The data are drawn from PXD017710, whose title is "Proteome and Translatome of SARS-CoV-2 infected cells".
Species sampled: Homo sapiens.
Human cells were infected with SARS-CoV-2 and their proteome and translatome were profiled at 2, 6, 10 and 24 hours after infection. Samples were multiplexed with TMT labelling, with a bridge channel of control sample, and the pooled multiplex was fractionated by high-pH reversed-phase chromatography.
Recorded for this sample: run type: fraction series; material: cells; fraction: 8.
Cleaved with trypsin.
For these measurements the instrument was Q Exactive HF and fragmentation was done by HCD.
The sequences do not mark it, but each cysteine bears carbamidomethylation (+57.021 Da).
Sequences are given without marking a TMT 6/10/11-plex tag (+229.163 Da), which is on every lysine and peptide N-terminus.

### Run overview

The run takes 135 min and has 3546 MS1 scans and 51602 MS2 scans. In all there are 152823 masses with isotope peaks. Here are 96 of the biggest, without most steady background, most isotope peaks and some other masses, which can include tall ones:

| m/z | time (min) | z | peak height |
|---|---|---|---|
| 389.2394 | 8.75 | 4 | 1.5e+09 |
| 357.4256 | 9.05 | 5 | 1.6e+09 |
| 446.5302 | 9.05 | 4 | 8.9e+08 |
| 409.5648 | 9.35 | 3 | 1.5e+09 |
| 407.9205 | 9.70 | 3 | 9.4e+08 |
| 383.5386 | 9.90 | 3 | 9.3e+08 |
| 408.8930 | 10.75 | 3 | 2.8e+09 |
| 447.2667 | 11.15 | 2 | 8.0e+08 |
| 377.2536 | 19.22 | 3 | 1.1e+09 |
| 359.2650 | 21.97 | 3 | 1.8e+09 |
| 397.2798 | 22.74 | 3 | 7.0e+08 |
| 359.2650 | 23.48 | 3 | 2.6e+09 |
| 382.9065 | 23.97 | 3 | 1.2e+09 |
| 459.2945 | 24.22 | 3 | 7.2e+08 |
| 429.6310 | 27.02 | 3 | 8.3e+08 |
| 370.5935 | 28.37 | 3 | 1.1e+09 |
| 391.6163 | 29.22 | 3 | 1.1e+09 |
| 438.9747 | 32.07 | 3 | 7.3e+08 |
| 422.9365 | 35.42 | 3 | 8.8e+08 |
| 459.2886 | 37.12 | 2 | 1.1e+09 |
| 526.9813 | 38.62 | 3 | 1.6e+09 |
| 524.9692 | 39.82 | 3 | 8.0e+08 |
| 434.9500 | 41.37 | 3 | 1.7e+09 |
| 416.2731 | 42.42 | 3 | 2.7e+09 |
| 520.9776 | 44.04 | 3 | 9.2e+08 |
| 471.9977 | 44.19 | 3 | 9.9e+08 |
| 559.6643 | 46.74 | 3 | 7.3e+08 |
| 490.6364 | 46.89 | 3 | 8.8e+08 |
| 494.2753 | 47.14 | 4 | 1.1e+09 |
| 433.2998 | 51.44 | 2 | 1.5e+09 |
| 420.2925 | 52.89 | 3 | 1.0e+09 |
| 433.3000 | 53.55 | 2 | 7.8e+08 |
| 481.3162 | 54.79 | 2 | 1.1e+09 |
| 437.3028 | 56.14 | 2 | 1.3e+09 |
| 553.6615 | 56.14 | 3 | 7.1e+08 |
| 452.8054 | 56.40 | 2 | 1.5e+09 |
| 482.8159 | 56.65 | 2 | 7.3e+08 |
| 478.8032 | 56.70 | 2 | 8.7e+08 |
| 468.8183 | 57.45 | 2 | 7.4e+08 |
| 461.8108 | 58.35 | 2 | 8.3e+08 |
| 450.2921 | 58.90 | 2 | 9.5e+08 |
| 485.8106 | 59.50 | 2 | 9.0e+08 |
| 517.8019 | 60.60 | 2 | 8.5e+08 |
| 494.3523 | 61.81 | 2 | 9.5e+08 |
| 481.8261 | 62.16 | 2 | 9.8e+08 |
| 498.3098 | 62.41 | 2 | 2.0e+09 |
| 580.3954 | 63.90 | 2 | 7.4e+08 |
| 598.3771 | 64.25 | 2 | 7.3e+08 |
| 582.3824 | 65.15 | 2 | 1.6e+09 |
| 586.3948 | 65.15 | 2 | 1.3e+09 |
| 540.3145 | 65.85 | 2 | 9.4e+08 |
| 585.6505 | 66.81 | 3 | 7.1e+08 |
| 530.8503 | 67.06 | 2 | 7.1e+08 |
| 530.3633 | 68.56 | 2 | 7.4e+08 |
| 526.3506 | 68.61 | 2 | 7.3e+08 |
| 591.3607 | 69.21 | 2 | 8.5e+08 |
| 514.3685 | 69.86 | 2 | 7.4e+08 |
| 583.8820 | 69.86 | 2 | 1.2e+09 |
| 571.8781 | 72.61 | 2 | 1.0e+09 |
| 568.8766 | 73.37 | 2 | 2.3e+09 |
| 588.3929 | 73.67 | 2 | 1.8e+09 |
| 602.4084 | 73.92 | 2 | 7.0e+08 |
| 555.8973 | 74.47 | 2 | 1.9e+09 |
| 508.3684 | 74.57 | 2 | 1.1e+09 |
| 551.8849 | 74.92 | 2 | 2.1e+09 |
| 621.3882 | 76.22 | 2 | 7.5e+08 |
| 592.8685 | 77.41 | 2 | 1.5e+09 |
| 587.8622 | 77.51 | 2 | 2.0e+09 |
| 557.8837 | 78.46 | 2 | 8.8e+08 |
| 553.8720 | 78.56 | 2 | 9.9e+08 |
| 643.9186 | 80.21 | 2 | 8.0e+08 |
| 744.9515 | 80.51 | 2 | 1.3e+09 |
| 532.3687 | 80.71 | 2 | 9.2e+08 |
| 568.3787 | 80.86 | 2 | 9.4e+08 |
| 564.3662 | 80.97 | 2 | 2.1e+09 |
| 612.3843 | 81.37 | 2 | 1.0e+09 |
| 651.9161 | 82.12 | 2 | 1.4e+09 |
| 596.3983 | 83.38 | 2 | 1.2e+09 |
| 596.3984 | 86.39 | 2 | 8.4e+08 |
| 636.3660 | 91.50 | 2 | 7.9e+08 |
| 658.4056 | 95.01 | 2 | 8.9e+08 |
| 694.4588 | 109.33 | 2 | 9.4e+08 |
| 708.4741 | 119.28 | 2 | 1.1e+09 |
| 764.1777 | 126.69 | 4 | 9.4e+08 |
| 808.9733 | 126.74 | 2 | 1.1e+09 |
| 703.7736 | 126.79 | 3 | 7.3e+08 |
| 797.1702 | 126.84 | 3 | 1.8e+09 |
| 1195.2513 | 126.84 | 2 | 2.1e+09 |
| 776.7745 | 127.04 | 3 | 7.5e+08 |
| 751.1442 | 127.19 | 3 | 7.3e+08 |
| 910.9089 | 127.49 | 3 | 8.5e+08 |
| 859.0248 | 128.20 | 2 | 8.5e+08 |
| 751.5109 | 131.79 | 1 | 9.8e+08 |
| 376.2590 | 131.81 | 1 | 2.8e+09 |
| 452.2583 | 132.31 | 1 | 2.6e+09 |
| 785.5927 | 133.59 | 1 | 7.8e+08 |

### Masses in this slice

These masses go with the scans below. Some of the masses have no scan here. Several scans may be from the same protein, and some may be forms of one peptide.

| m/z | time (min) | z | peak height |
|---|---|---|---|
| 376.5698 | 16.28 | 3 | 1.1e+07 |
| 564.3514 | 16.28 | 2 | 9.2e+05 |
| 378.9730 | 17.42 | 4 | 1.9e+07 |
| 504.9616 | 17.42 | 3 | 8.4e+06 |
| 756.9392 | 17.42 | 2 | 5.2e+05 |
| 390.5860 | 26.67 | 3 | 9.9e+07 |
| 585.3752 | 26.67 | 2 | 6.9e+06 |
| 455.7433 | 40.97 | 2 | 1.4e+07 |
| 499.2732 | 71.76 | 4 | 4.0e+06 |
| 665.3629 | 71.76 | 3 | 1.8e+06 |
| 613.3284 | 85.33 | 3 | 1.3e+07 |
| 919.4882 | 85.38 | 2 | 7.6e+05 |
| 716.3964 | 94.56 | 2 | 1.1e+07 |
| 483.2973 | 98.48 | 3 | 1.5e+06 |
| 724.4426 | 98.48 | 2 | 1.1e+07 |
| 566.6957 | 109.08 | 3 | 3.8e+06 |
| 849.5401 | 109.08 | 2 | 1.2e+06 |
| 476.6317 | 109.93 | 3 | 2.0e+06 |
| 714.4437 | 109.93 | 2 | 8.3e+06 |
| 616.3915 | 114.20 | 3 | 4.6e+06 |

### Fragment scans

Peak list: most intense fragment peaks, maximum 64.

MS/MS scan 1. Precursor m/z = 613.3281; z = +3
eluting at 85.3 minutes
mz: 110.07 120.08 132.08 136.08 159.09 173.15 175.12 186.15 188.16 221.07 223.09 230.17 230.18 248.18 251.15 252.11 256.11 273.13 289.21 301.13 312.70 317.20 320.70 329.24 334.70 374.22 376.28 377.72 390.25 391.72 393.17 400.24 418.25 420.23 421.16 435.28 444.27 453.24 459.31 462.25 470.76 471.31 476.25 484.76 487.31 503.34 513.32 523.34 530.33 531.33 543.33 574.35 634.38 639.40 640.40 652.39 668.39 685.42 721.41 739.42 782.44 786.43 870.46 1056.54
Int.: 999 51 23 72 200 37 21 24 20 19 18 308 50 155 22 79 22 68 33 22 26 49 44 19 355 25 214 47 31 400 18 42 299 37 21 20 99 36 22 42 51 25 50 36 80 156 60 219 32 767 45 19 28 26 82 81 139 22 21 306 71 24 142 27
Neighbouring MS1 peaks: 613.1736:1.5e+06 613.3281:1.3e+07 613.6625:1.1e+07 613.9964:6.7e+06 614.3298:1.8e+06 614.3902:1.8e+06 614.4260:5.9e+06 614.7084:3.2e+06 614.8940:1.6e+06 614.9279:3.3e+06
Likeliest peptide: STLHNWMSEFK
Posterior probability: 0.99
Next best: n/a
From: SWI/SNF-related matrix-associated actin-dependent regulator of chromatin subfamily A member 5 (SMARCA5, O60264)
Assignments:
110.07 Imm-H
120.08 Imm-F
159.09 Imm-W
230.17 intact tag
251.15 internal LH
252.11 internal HN
273.13 internal NW-CO
289.21 a1
301.13 internal NW
317.20 b1
334.70 b4²⁺
376.28 y1
390.25 a2
391.72 b5²⁺
400.24 b2-H2O
418.25 b2
476.25 b6-NH3²⁺
484.76 b6²⁺
503.34 a3
513.32 b3-H2O
523.34 y2
531.33 b3
634.38 y3-H2O
640.40 a4
652.39 y3
668.39 b4
721.41 y4-H2O
739.42 y4
782.44 b5
870.46 y5
1056.54 y6

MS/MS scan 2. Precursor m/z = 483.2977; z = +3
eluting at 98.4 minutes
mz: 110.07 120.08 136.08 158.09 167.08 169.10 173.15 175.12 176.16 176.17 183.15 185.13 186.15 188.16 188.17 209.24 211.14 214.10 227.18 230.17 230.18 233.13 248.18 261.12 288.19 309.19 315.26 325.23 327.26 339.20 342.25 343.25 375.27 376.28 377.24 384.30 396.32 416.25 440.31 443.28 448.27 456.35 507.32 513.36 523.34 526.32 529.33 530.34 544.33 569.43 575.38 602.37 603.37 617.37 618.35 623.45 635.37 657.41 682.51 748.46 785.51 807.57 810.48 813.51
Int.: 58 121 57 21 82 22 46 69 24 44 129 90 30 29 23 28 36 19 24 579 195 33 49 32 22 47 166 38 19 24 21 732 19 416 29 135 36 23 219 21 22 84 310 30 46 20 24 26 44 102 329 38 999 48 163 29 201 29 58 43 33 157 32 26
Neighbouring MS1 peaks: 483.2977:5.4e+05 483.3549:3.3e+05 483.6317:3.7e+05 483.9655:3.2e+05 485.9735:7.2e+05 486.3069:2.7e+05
Likeliest peptide: LPYPLQMK
Posterior probability: 0.99
Next best: n/a
From: Endoplasmic reticulum membrane protein complex subunit 7 (EMC7, Q9NPA0)
Assignments:
136.08 Imm-Y
183.15 internal PL-CO
211.14 internal PL
230.17 intact tag
233.13 internal PY-CO
261.12 internal PY
315.26 a1
339.20 internal PLQ
343.25 b1
376.28 y1
440.31 b2
507.32 y2
575.38 a3
603.37 b3
617.37 y3-H2O
618.35 y3-NH3
635.37 y3
748.46 y4
785.51 a5
813.51 b5

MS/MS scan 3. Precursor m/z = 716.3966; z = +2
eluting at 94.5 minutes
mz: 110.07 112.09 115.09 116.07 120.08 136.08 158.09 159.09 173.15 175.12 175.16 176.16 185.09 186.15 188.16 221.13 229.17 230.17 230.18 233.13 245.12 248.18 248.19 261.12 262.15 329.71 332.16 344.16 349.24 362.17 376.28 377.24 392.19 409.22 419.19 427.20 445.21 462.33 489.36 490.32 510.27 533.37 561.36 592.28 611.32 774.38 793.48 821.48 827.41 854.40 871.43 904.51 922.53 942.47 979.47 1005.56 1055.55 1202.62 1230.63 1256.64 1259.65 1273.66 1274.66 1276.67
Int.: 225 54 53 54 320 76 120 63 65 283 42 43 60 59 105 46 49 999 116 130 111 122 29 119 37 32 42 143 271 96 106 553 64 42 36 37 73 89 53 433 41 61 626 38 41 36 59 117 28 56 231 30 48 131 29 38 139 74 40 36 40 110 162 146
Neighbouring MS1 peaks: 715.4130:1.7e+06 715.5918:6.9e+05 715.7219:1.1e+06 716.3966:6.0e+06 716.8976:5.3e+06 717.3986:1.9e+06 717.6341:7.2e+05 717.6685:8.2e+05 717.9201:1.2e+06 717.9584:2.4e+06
Likeliest peptide: FLAPYTTFSR
Posterior probability: 0.99
Next best: n/a
From: Proteasomal ATPase-associated factor 1 (PAAF1, Q9BRP4)
Assignments:
112.09 Imm-R-NH3
120.08 Imm-F
136.08 Imm-Y
158.09 y1-NH3
175.12 y1
230.17 intact tag
233.13 internal PY-CO
245.12 y2-NH3
261.12 internal PY
262.15 y2
332.16 internal APY
344.16 internal PYT-H2O
349.24 a1
362.17 internal PYT
377.24 b1
392.19 y3-NH3
409.22 y3
462.33 a2
490.32 b2
510.27 y4
533.37 a3
561.36 b3
611.32 y5
774.38 y6
793.48 a5
821.48 b5
854.40 y7-NH3
871.43 y7
904.51 b6-H2O
922.53 b6
942.47 y8
1005.56 b7-H2O
1055.55 y9

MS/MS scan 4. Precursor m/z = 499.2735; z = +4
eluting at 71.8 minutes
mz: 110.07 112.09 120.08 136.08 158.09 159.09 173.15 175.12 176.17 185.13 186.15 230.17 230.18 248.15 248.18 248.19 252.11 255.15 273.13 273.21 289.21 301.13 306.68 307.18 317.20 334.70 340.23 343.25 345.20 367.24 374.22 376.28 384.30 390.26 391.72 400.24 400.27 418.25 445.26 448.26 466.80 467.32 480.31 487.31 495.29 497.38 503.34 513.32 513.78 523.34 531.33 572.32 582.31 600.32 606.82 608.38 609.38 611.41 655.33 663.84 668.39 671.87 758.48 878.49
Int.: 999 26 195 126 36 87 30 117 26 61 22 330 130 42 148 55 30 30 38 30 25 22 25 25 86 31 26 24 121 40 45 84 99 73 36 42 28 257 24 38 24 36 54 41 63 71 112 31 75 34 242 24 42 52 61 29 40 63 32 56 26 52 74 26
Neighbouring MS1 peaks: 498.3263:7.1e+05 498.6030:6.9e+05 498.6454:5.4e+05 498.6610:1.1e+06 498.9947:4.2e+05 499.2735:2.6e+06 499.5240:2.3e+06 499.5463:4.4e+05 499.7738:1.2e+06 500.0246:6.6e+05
Against scan 1, this peptide measures about 156.10 Da heavier. The peaks in common include scan 1's b1, b2, b3, b4, b4²⁺ and b5²⁺.
Likeliest peptide: STLHNWMSEFKR
Posterior probability: 0.99
Next best: n/a
From: SWI/SNF-related matrix-associated actin-dependent regulator of chromatin subfamily A member 5 (SMARCA5, O60264)
Assignments:
110.07 Imm-H
112.09 Imm-R-NH3
120.08 Imm-F
158.09 y1-NH3
159.09 Imm-W
175.12 y1
230.17 intact tag
252.11 internal HN
273.13 internal NW-CO
289.21 a1
301.13 internal NW
317.20 b1
334.70 b4²⁺
340.23 y3²⁺
390.26 a2
391.72 b5²⁺
400.24 b2-H2O
418.25 b2
448.26 y5²⁺
503.34 a3
513.32 b3-H2O
513.78 y6²⁺
531.33 b3
606.82 y7²⁺
655.33 y8-NH3²⁺
663.84 y8²⁺
668.39 b4
878.49 y5-NH3

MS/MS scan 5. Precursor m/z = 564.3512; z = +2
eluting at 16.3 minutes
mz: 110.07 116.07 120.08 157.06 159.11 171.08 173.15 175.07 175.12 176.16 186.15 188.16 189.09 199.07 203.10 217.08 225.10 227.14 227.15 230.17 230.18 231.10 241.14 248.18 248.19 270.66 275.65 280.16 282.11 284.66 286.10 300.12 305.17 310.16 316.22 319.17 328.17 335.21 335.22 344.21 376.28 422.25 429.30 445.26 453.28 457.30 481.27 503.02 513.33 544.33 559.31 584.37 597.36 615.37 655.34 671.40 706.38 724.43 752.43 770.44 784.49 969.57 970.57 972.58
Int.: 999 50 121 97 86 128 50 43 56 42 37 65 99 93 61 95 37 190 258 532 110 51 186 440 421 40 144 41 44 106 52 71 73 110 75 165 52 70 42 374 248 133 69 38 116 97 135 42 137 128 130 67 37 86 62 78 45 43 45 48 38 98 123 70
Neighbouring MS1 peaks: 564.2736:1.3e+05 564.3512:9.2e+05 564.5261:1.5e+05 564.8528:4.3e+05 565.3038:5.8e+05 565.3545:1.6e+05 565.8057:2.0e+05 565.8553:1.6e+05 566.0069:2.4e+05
Likeliest peptide: GGTVAHK
Posterior probability: 0.95
Next best: n/a
From: Splicing factor 45 (RBM17, Q96I25)
Assignments:
110.07 Imm-H
230.17 intact tag
316.22 a2
344.21 b2
376.28 y1
445.26 b3
513.33 y2
544.33 b4
584.37 y3
597.36 b5-H2O
615.37 b5
724.43 a6
752.43 b6
784.49 y5

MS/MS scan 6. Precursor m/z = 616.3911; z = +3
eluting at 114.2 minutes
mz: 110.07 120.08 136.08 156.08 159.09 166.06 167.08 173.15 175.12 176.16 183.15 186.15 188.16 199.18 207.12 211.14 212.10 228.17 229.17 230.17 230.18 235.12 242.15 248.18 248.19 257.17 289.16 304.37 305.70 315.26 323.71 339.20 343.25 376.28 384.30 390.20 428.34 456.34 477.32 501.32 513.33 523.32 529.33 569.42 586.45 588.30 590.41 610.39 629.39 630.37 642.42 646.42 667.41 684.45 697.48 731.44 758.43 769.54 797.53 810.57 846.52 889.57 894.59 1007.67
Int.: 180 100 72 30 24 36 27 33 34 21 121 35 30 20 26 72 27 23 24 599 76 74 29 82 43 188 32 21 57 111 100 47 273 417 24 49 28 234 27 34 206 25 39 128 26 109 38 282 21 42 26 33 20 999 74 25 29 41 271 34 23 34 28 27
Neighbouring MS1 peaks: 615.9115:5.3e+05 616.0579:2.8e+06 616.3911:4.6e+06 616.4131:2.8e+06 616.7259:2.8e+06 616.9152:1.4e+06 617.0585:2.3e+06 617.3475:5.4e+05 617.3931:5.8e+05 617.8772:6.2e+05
Likeliest peptide: LLLDIPLQTPHK picked at isotope +1
Posterior probability: 0.90
Next best: LLLQLYLDNRK (confidence 0.05)
More than one sequence is compatible with the scan.
From: E3 SUMO-protein ligase RanBP2 (RANBP2, P49792) (or a close relative)
Assignments for the first candidate:
110.07 Imm-H
183.15 internal IP-CO
207.12 internal PH-CO
211.14 internal IP
230.17 intact tag
235.12 internal PH
242.15 internal LQ
257.17 y2²⁺
305.70 y3²⁺
315.26 a1
339.20 internal PLQ
343.25 b1
376.28 y1
428.34 a2
456.34 b2
513.33 y2
569.42 b3
610.39 y3
630.37 y9-H2O²⁺
684.45 b4
769.54 a5
797.53 b5
894.59 b6
1007.67 b7

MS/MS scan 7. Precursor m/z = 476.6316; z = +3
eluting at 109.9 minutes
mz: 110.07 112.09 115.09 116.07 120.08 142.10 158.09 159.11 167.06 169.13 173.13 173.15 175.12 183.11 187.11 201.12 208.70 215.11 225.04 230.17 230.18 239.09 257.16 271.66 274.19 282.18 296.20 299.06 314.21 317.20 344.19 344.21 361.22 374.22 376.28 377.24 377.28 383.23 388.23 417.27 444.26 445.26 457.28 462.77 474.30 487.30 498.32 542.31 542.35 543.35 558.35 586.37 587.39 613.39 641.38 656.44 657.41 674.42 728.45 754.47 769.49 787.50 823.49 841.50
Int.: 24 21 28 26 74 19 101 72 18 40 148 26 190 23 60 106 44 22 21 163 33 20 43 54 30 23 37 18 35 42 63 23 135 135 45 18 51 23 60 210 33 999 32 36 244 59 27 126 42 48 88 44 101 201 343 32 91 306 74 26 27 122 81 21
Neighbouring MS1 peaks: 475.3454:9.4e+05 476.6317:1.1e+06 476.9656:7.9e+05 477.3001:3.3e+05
Likeliest peptide: SGAPVLSLLSVR
Posterior probability: 0.99
Next best: n/a
From: Proteasomal ATPase-associated factor 1 (PAAF1, Q9BRP4)
Assignments:
112.09 Imm-R-NH3
158.09 y1-NH3
159.11 internal SV-CO
173.13 internal LS-CO
175.12 y1
183.11 internal LS-H2O
187.11 internal SV
201.12 internal LS
230.17 intact tag
257.16 y2-NH3
274.19 y2
296.20 internal LSL-H2O
314.21 internal LSL
317.20 b1
344.19 y3-NH3
361.22 y3
374.22 b2
417.27 a3
445.26 b3
457.28 y4-NH3
474.30 y4
542.31 b4
587.39 y5
613.39 a5
641.38 b5
674.42 y6
754.47 b6
769.49 y7-H2O
787.50 y7
823.49 b7-H2O
841.50 b7

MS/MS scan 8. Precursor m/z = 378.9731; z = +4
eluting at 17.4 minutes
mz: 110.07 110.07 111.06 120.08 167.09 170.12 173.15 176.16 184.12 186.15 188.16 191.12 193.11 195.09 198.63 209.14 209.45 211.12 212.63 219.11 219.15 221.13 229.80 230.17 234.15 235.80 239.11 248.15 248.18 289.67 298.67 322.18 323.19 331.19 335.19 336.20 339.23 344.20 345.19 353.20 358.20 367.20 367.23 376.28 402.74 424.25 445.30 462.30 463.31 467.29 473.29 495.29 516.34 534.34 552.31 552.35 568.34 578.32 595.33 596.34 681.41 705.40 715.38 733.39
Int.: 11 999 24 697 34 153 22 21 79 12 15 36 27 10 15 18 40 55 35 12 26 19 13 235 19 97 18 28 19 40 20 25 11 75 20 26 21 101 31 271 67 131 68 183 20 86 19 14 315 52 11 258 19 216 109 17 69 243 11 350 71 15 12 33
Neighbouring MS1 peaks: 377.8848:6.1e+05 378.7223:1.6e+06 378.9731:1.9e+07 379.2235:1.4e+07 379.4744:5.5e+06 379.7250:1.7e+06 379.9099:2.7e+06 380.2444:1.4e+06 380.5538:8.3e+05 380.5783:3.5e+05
Likeliest peptide: HGATHVFASK
Posterior probability: 0.99
Next best: n/a
From: SWI/SNF-related matrix-associated actin-dependent regulator of chromatin subfamily A member 5 (SMARCA5, O60264) (or a close relative)
Assignments:
110.07 Imm-H
120.08 Imm-F
184.12 b1²⁺
191.12 internal FA-CO
211.12 internal TH-CO
212.63 b2²⁺
219.11 internal FA
230.17 intact tag
239.11 internal TH
248.15 b3²⁺
289.67 b4-H2O²⁺
298.67 b4²⁺
339.23 a1
358.20 b5-H2O²⁺
367.20 b5²⁺
367.23 b1
376.28 y1
424.25 b2
445.30 y2-H2O
463.31 y2
467.29 a3
495.29 b3
516.34 y3-H2O
534.34 y3
568.34 a4
578.32 b4-H2O
596.34 b4
681.41 y4
705.40 a5
715.38 b5-H2O
733.39 b5

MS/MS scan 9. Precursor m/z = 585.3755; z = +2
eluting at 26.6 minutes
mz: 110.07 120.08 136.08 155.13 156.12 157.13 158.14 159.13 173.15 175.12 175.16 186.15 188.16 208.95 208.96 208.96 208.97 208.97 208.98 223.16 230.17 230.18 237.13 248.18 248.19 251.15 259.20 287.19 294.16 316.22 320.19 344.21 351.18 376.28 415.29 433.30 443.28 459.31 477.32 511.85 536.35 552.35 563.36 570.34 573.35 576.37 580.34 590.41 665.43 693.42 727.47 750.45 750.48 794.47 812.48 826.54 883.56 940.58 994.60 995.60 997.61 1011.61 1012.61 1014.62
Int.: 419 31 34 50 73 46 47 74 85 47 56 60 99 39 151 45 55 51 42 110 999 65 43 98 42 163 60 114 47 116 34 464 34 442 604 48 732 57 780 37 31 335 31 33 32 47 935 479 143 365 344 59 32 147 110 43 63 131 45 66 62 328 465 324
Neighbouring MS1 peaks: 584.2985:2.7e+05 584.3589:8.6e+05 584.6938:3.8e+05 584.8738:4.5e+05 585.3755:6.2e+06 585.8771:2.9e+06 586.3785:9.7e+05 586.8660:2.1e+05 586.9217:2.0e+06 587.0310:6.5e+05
Likeliest peptide: GGVHLTK
Posterior probability: 0.99
Next best: n/a
From: Succinate--CoA ligase [GDP-forming] subunit beta, mitochondrial (SUCLG2, Q96I99)
Assignments:
110.07 Imm-H
223.16 internal HL-CO
230.17 intact tag
237.13 internal VH
251.15 internal HL
259.20 a1
287.19 b1
294.16 internal GVH
316.22 a2
344.21 b2
376.28 y1
415.29 a3
443.28 b3
459.31 y2-H2O
477.32 y2
552.35 a4
576.37 precursor-H2O²⁺
580.34 b4
590.41 y3
665.43 a5
693.42 b5
727.47 y4
794.47 b6
826.54 y5
883.56 y6

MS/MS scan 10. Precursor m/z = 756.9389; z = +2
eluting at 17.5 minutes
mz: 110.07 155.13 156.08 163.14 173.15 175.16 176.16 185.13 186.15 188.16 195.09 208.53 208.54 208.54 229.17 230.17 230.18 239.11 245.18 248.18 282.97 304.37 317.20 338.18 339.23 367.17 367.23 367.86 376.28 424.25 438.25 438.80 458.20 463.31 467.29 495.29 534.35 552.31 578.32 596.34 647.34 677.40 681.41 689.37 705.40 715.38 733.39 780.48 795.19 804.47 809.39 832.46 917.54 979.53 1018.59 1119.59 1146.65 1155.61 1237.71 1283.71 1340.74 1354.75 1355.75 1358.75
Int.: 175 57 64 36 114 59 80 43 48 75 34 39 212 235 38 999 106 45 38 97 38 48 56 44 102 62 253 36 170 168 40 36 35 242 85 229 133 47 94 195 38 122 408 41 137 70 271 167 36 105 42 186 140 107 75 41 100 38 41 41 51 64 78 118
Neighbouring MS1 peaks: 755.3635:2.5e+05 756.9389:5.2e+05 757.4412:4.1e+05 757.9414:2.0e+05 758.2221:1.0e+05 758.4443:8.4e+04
Same neutral mass as scan 8, at another charge and at about the same time. Recurring here: scan 8's b2, b3, b4, b5, y1, y2, y3 and y4.
Likeliest peptide: HGATHVFASK
Posterior probability: 0.99
Next best: n/a
From: SWI/SNF-related matrix-associated actin-dependent regulator of chromatin subfamily A member 5 (SMARCA5, O60264) (or a close relative)
Assignments:
110.07 Imm-H
230.17 intact tag
239.11 internal TH
338.18 internal THV
339.23 a1
367.17 internal GATH
367.23 b1
376.28 y1
424.25 b2
463.31 y2
467.29 a3
495.29 b3
534.35 y3
578.32 b4-H2O
596.34 b4
681.41 y4
705.40 a5
715.38 b5-H2O
733.39 b5
780.48 y5
804.47 a6
832.46 b6
917.54 y6
979.53 b7
1018.59 y7
1119.59 b9-H2O
1146.65 y9

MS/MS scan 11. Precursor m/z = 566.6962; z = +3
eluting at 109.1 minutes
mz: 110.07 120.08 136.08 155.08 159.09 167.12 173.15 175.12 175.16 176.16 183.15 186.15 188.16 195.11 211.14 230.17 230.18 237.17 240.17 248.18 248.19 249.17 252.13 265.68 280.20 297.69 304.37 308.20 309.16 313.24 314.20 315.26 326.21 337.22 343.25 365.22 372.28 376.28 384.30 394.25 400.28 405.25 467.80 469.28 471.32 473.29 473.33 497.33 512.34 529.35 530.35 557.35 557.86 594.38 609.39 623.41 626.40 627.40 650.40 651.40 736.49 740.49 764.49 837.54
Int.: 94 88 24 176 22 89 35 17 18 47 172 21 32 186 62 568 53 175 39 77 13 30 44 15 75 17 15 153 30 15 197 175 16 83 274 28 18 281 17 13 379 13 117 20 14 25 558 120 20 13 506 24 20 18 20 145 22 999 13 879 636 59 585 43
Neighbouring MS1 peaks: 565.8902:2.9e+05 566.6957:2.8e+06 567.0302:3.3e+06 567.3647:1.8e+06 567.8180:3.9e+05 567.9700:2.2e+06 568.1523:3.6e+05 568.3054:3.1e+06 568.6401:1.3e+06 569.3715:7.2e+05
Likeliest peptide: LGPPGLPPLPGPK
Posterior probability: 0.99
Next best: n/a
From: Isoform 5 of Splicing factor 1 (SF1, Q15637-5)
Assignments:
155.08 internal GP
167.12 internal PP-CO
183.15 internal LP-CO
195.11 internal PP
211.14 internal LP
230.17 intact tag
237.17 y2²⁺
252.13 internal GPP
265.68 y3²⁺
308.20 internal LPP
309.16 internal GPPG
314.20 y4²⁺
315.26 a1
343.25 b1
365.22 internal PPGL
372.28 a2
376.28 y1
400.28 b2
405.25 internal PPLP
467.80 y7²⁺
473.33 y2
497.33 b3
512.34 y3-H2O
530.35 y3
594.38 b4
609.39 y4-H2O
623.41 a5
627.40 y4
651.40 b5
736.49 a6
740.49 y5
764.49 b6
837.54 y6

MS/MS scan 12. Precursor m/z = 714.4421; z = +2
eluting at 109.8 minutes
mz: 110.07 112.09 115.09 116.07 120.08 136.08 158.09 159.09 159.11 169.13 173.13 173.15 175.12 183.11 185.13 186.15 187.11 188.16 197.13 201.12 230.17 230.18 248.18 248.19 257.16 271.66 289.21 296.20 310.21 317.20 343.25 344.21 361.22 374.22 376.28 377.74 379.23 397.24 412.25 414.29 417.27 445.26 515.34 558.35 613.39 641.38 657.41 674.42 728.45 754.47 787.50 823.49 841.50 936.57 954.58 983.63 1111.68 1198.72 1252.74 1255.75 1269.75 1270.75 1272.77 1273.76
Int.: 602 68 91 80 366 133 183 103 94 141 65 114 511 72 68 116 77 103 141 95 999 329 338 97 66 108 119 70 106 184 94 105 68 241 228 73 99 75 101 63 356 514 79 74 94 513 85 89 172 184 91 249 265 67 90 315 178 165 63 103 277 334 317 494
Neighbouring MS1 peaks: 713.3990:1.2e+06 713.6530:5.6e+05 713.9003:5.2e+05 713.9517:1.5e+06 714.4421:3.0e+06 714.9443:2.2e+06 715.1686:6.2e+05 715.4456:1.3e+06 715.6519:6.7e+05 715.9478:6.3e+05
Same neutral mass as scan 7, at another charge and at about the same time. Recurring here: that scan's b3, b5, b6, b7, y1, y3, y6 and y7.
Likeliest peptide: SGAPVLSLLSVR
Posterior probability: 0.99
Next best: n/a
From: Proteasomal ATPase-associated factor 1 (PAAF1, Q9BRP4)
Assignments:
112.09 Imm-R-NH3
158.09 y1-NH3
175.12 y1
230.17 intact tag
257.16 y2-NH3
289.21 a1
310.21 internal PVL
317.20 b1
361.22 y3
374.22 b2
397.24 internal PVLS
417.27 a3
445.26 b3
613.39 a5
641.38 b5
674.42 y6
754.47 b6
787.50 y7
823.49 b7-H2O
841.50 b7
936.57 b8-H2O
954.58 b8
983.63 y9
1111.68 y11

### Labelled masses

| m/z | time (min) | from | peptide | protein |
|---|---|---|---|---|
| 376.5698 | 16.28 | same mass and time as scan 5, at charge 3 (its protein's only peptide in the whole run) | GGTVAHK | RBM17 (rests on one peptide) |
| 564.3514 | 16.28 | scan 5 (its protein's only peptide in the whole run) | GGTVAHK | RBM17 (rests on one peptide) |
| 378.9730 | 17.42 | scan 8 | HGATHVFASK | SMARCA5 (or a close relative) |
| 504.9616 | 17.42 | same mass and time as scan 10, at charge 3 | HGATHVFASK | SMARCA5 (or a close relative) |
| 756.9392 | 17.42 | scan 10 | HGATHVFASK | SMARCA5 (or a close relative) |
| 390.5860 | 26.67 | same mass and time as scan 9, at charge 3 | GGVHLTK | SUCLG2 |
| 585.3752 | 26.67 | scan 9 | GGVHLTK | SUCLG2 |
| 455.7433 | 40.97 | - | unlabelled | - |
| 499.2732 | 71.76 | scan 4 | STLHNWMSEFKR | SMARCA5 |
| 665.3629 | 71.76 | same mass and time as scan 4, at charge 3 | STLHNWMSEFKR | SMARCA5 |
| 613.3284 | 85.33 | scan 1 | STLHNWMSEFK | SMARCA5 |
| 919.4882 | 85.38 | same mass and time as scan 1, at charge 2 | STLHNWMSEFK | SMARCA5 |
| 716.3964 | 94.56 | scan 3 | FLAPYTTFSR | PAAF1 |
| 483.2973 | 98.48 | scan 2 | LPYPLQMK | EMC7 |
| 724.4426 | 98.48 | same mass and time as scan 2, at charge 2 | LPYPLQMK | EMC7 |
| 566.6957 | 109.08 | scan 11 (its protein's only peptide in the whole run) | LGPPGLPPLPGPK | SF1 (rests on one peptide) |
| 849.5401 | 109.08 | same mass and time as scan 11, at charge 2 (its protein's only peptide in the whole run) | LGPPGLPPLPGPK | SF1 (rests on one peptide) |
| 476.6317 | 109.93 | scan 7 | SGAPVLSLLSVR | PAAF1 |
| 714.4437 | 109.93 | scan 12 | SGAPVLSLLSVR | PAAF1 |
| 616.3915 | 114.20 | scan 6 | LLLDIPLQTPHK picked at isotope +1 | RANBP2 (or a close relative) |

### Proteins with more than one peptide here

- Scans 1, 4, 8 and 10: 3 peptides of SWI/SNF-related matrix-associated actin-dependent regulator of chromatin subfamily A member 5 (SMARCA5, O60264). These scans cover residues 239-250 and 656-665 of its 1052 residues. 1 of the peptides could also come from a close relative.
- Scans 3, 7 and 12: 2 peptides of Proteasomal ATPase-associated factor 1 (PAAF1, Q9BRP4). These scans cover residues 80-89 and 321-332 of its 392 residues.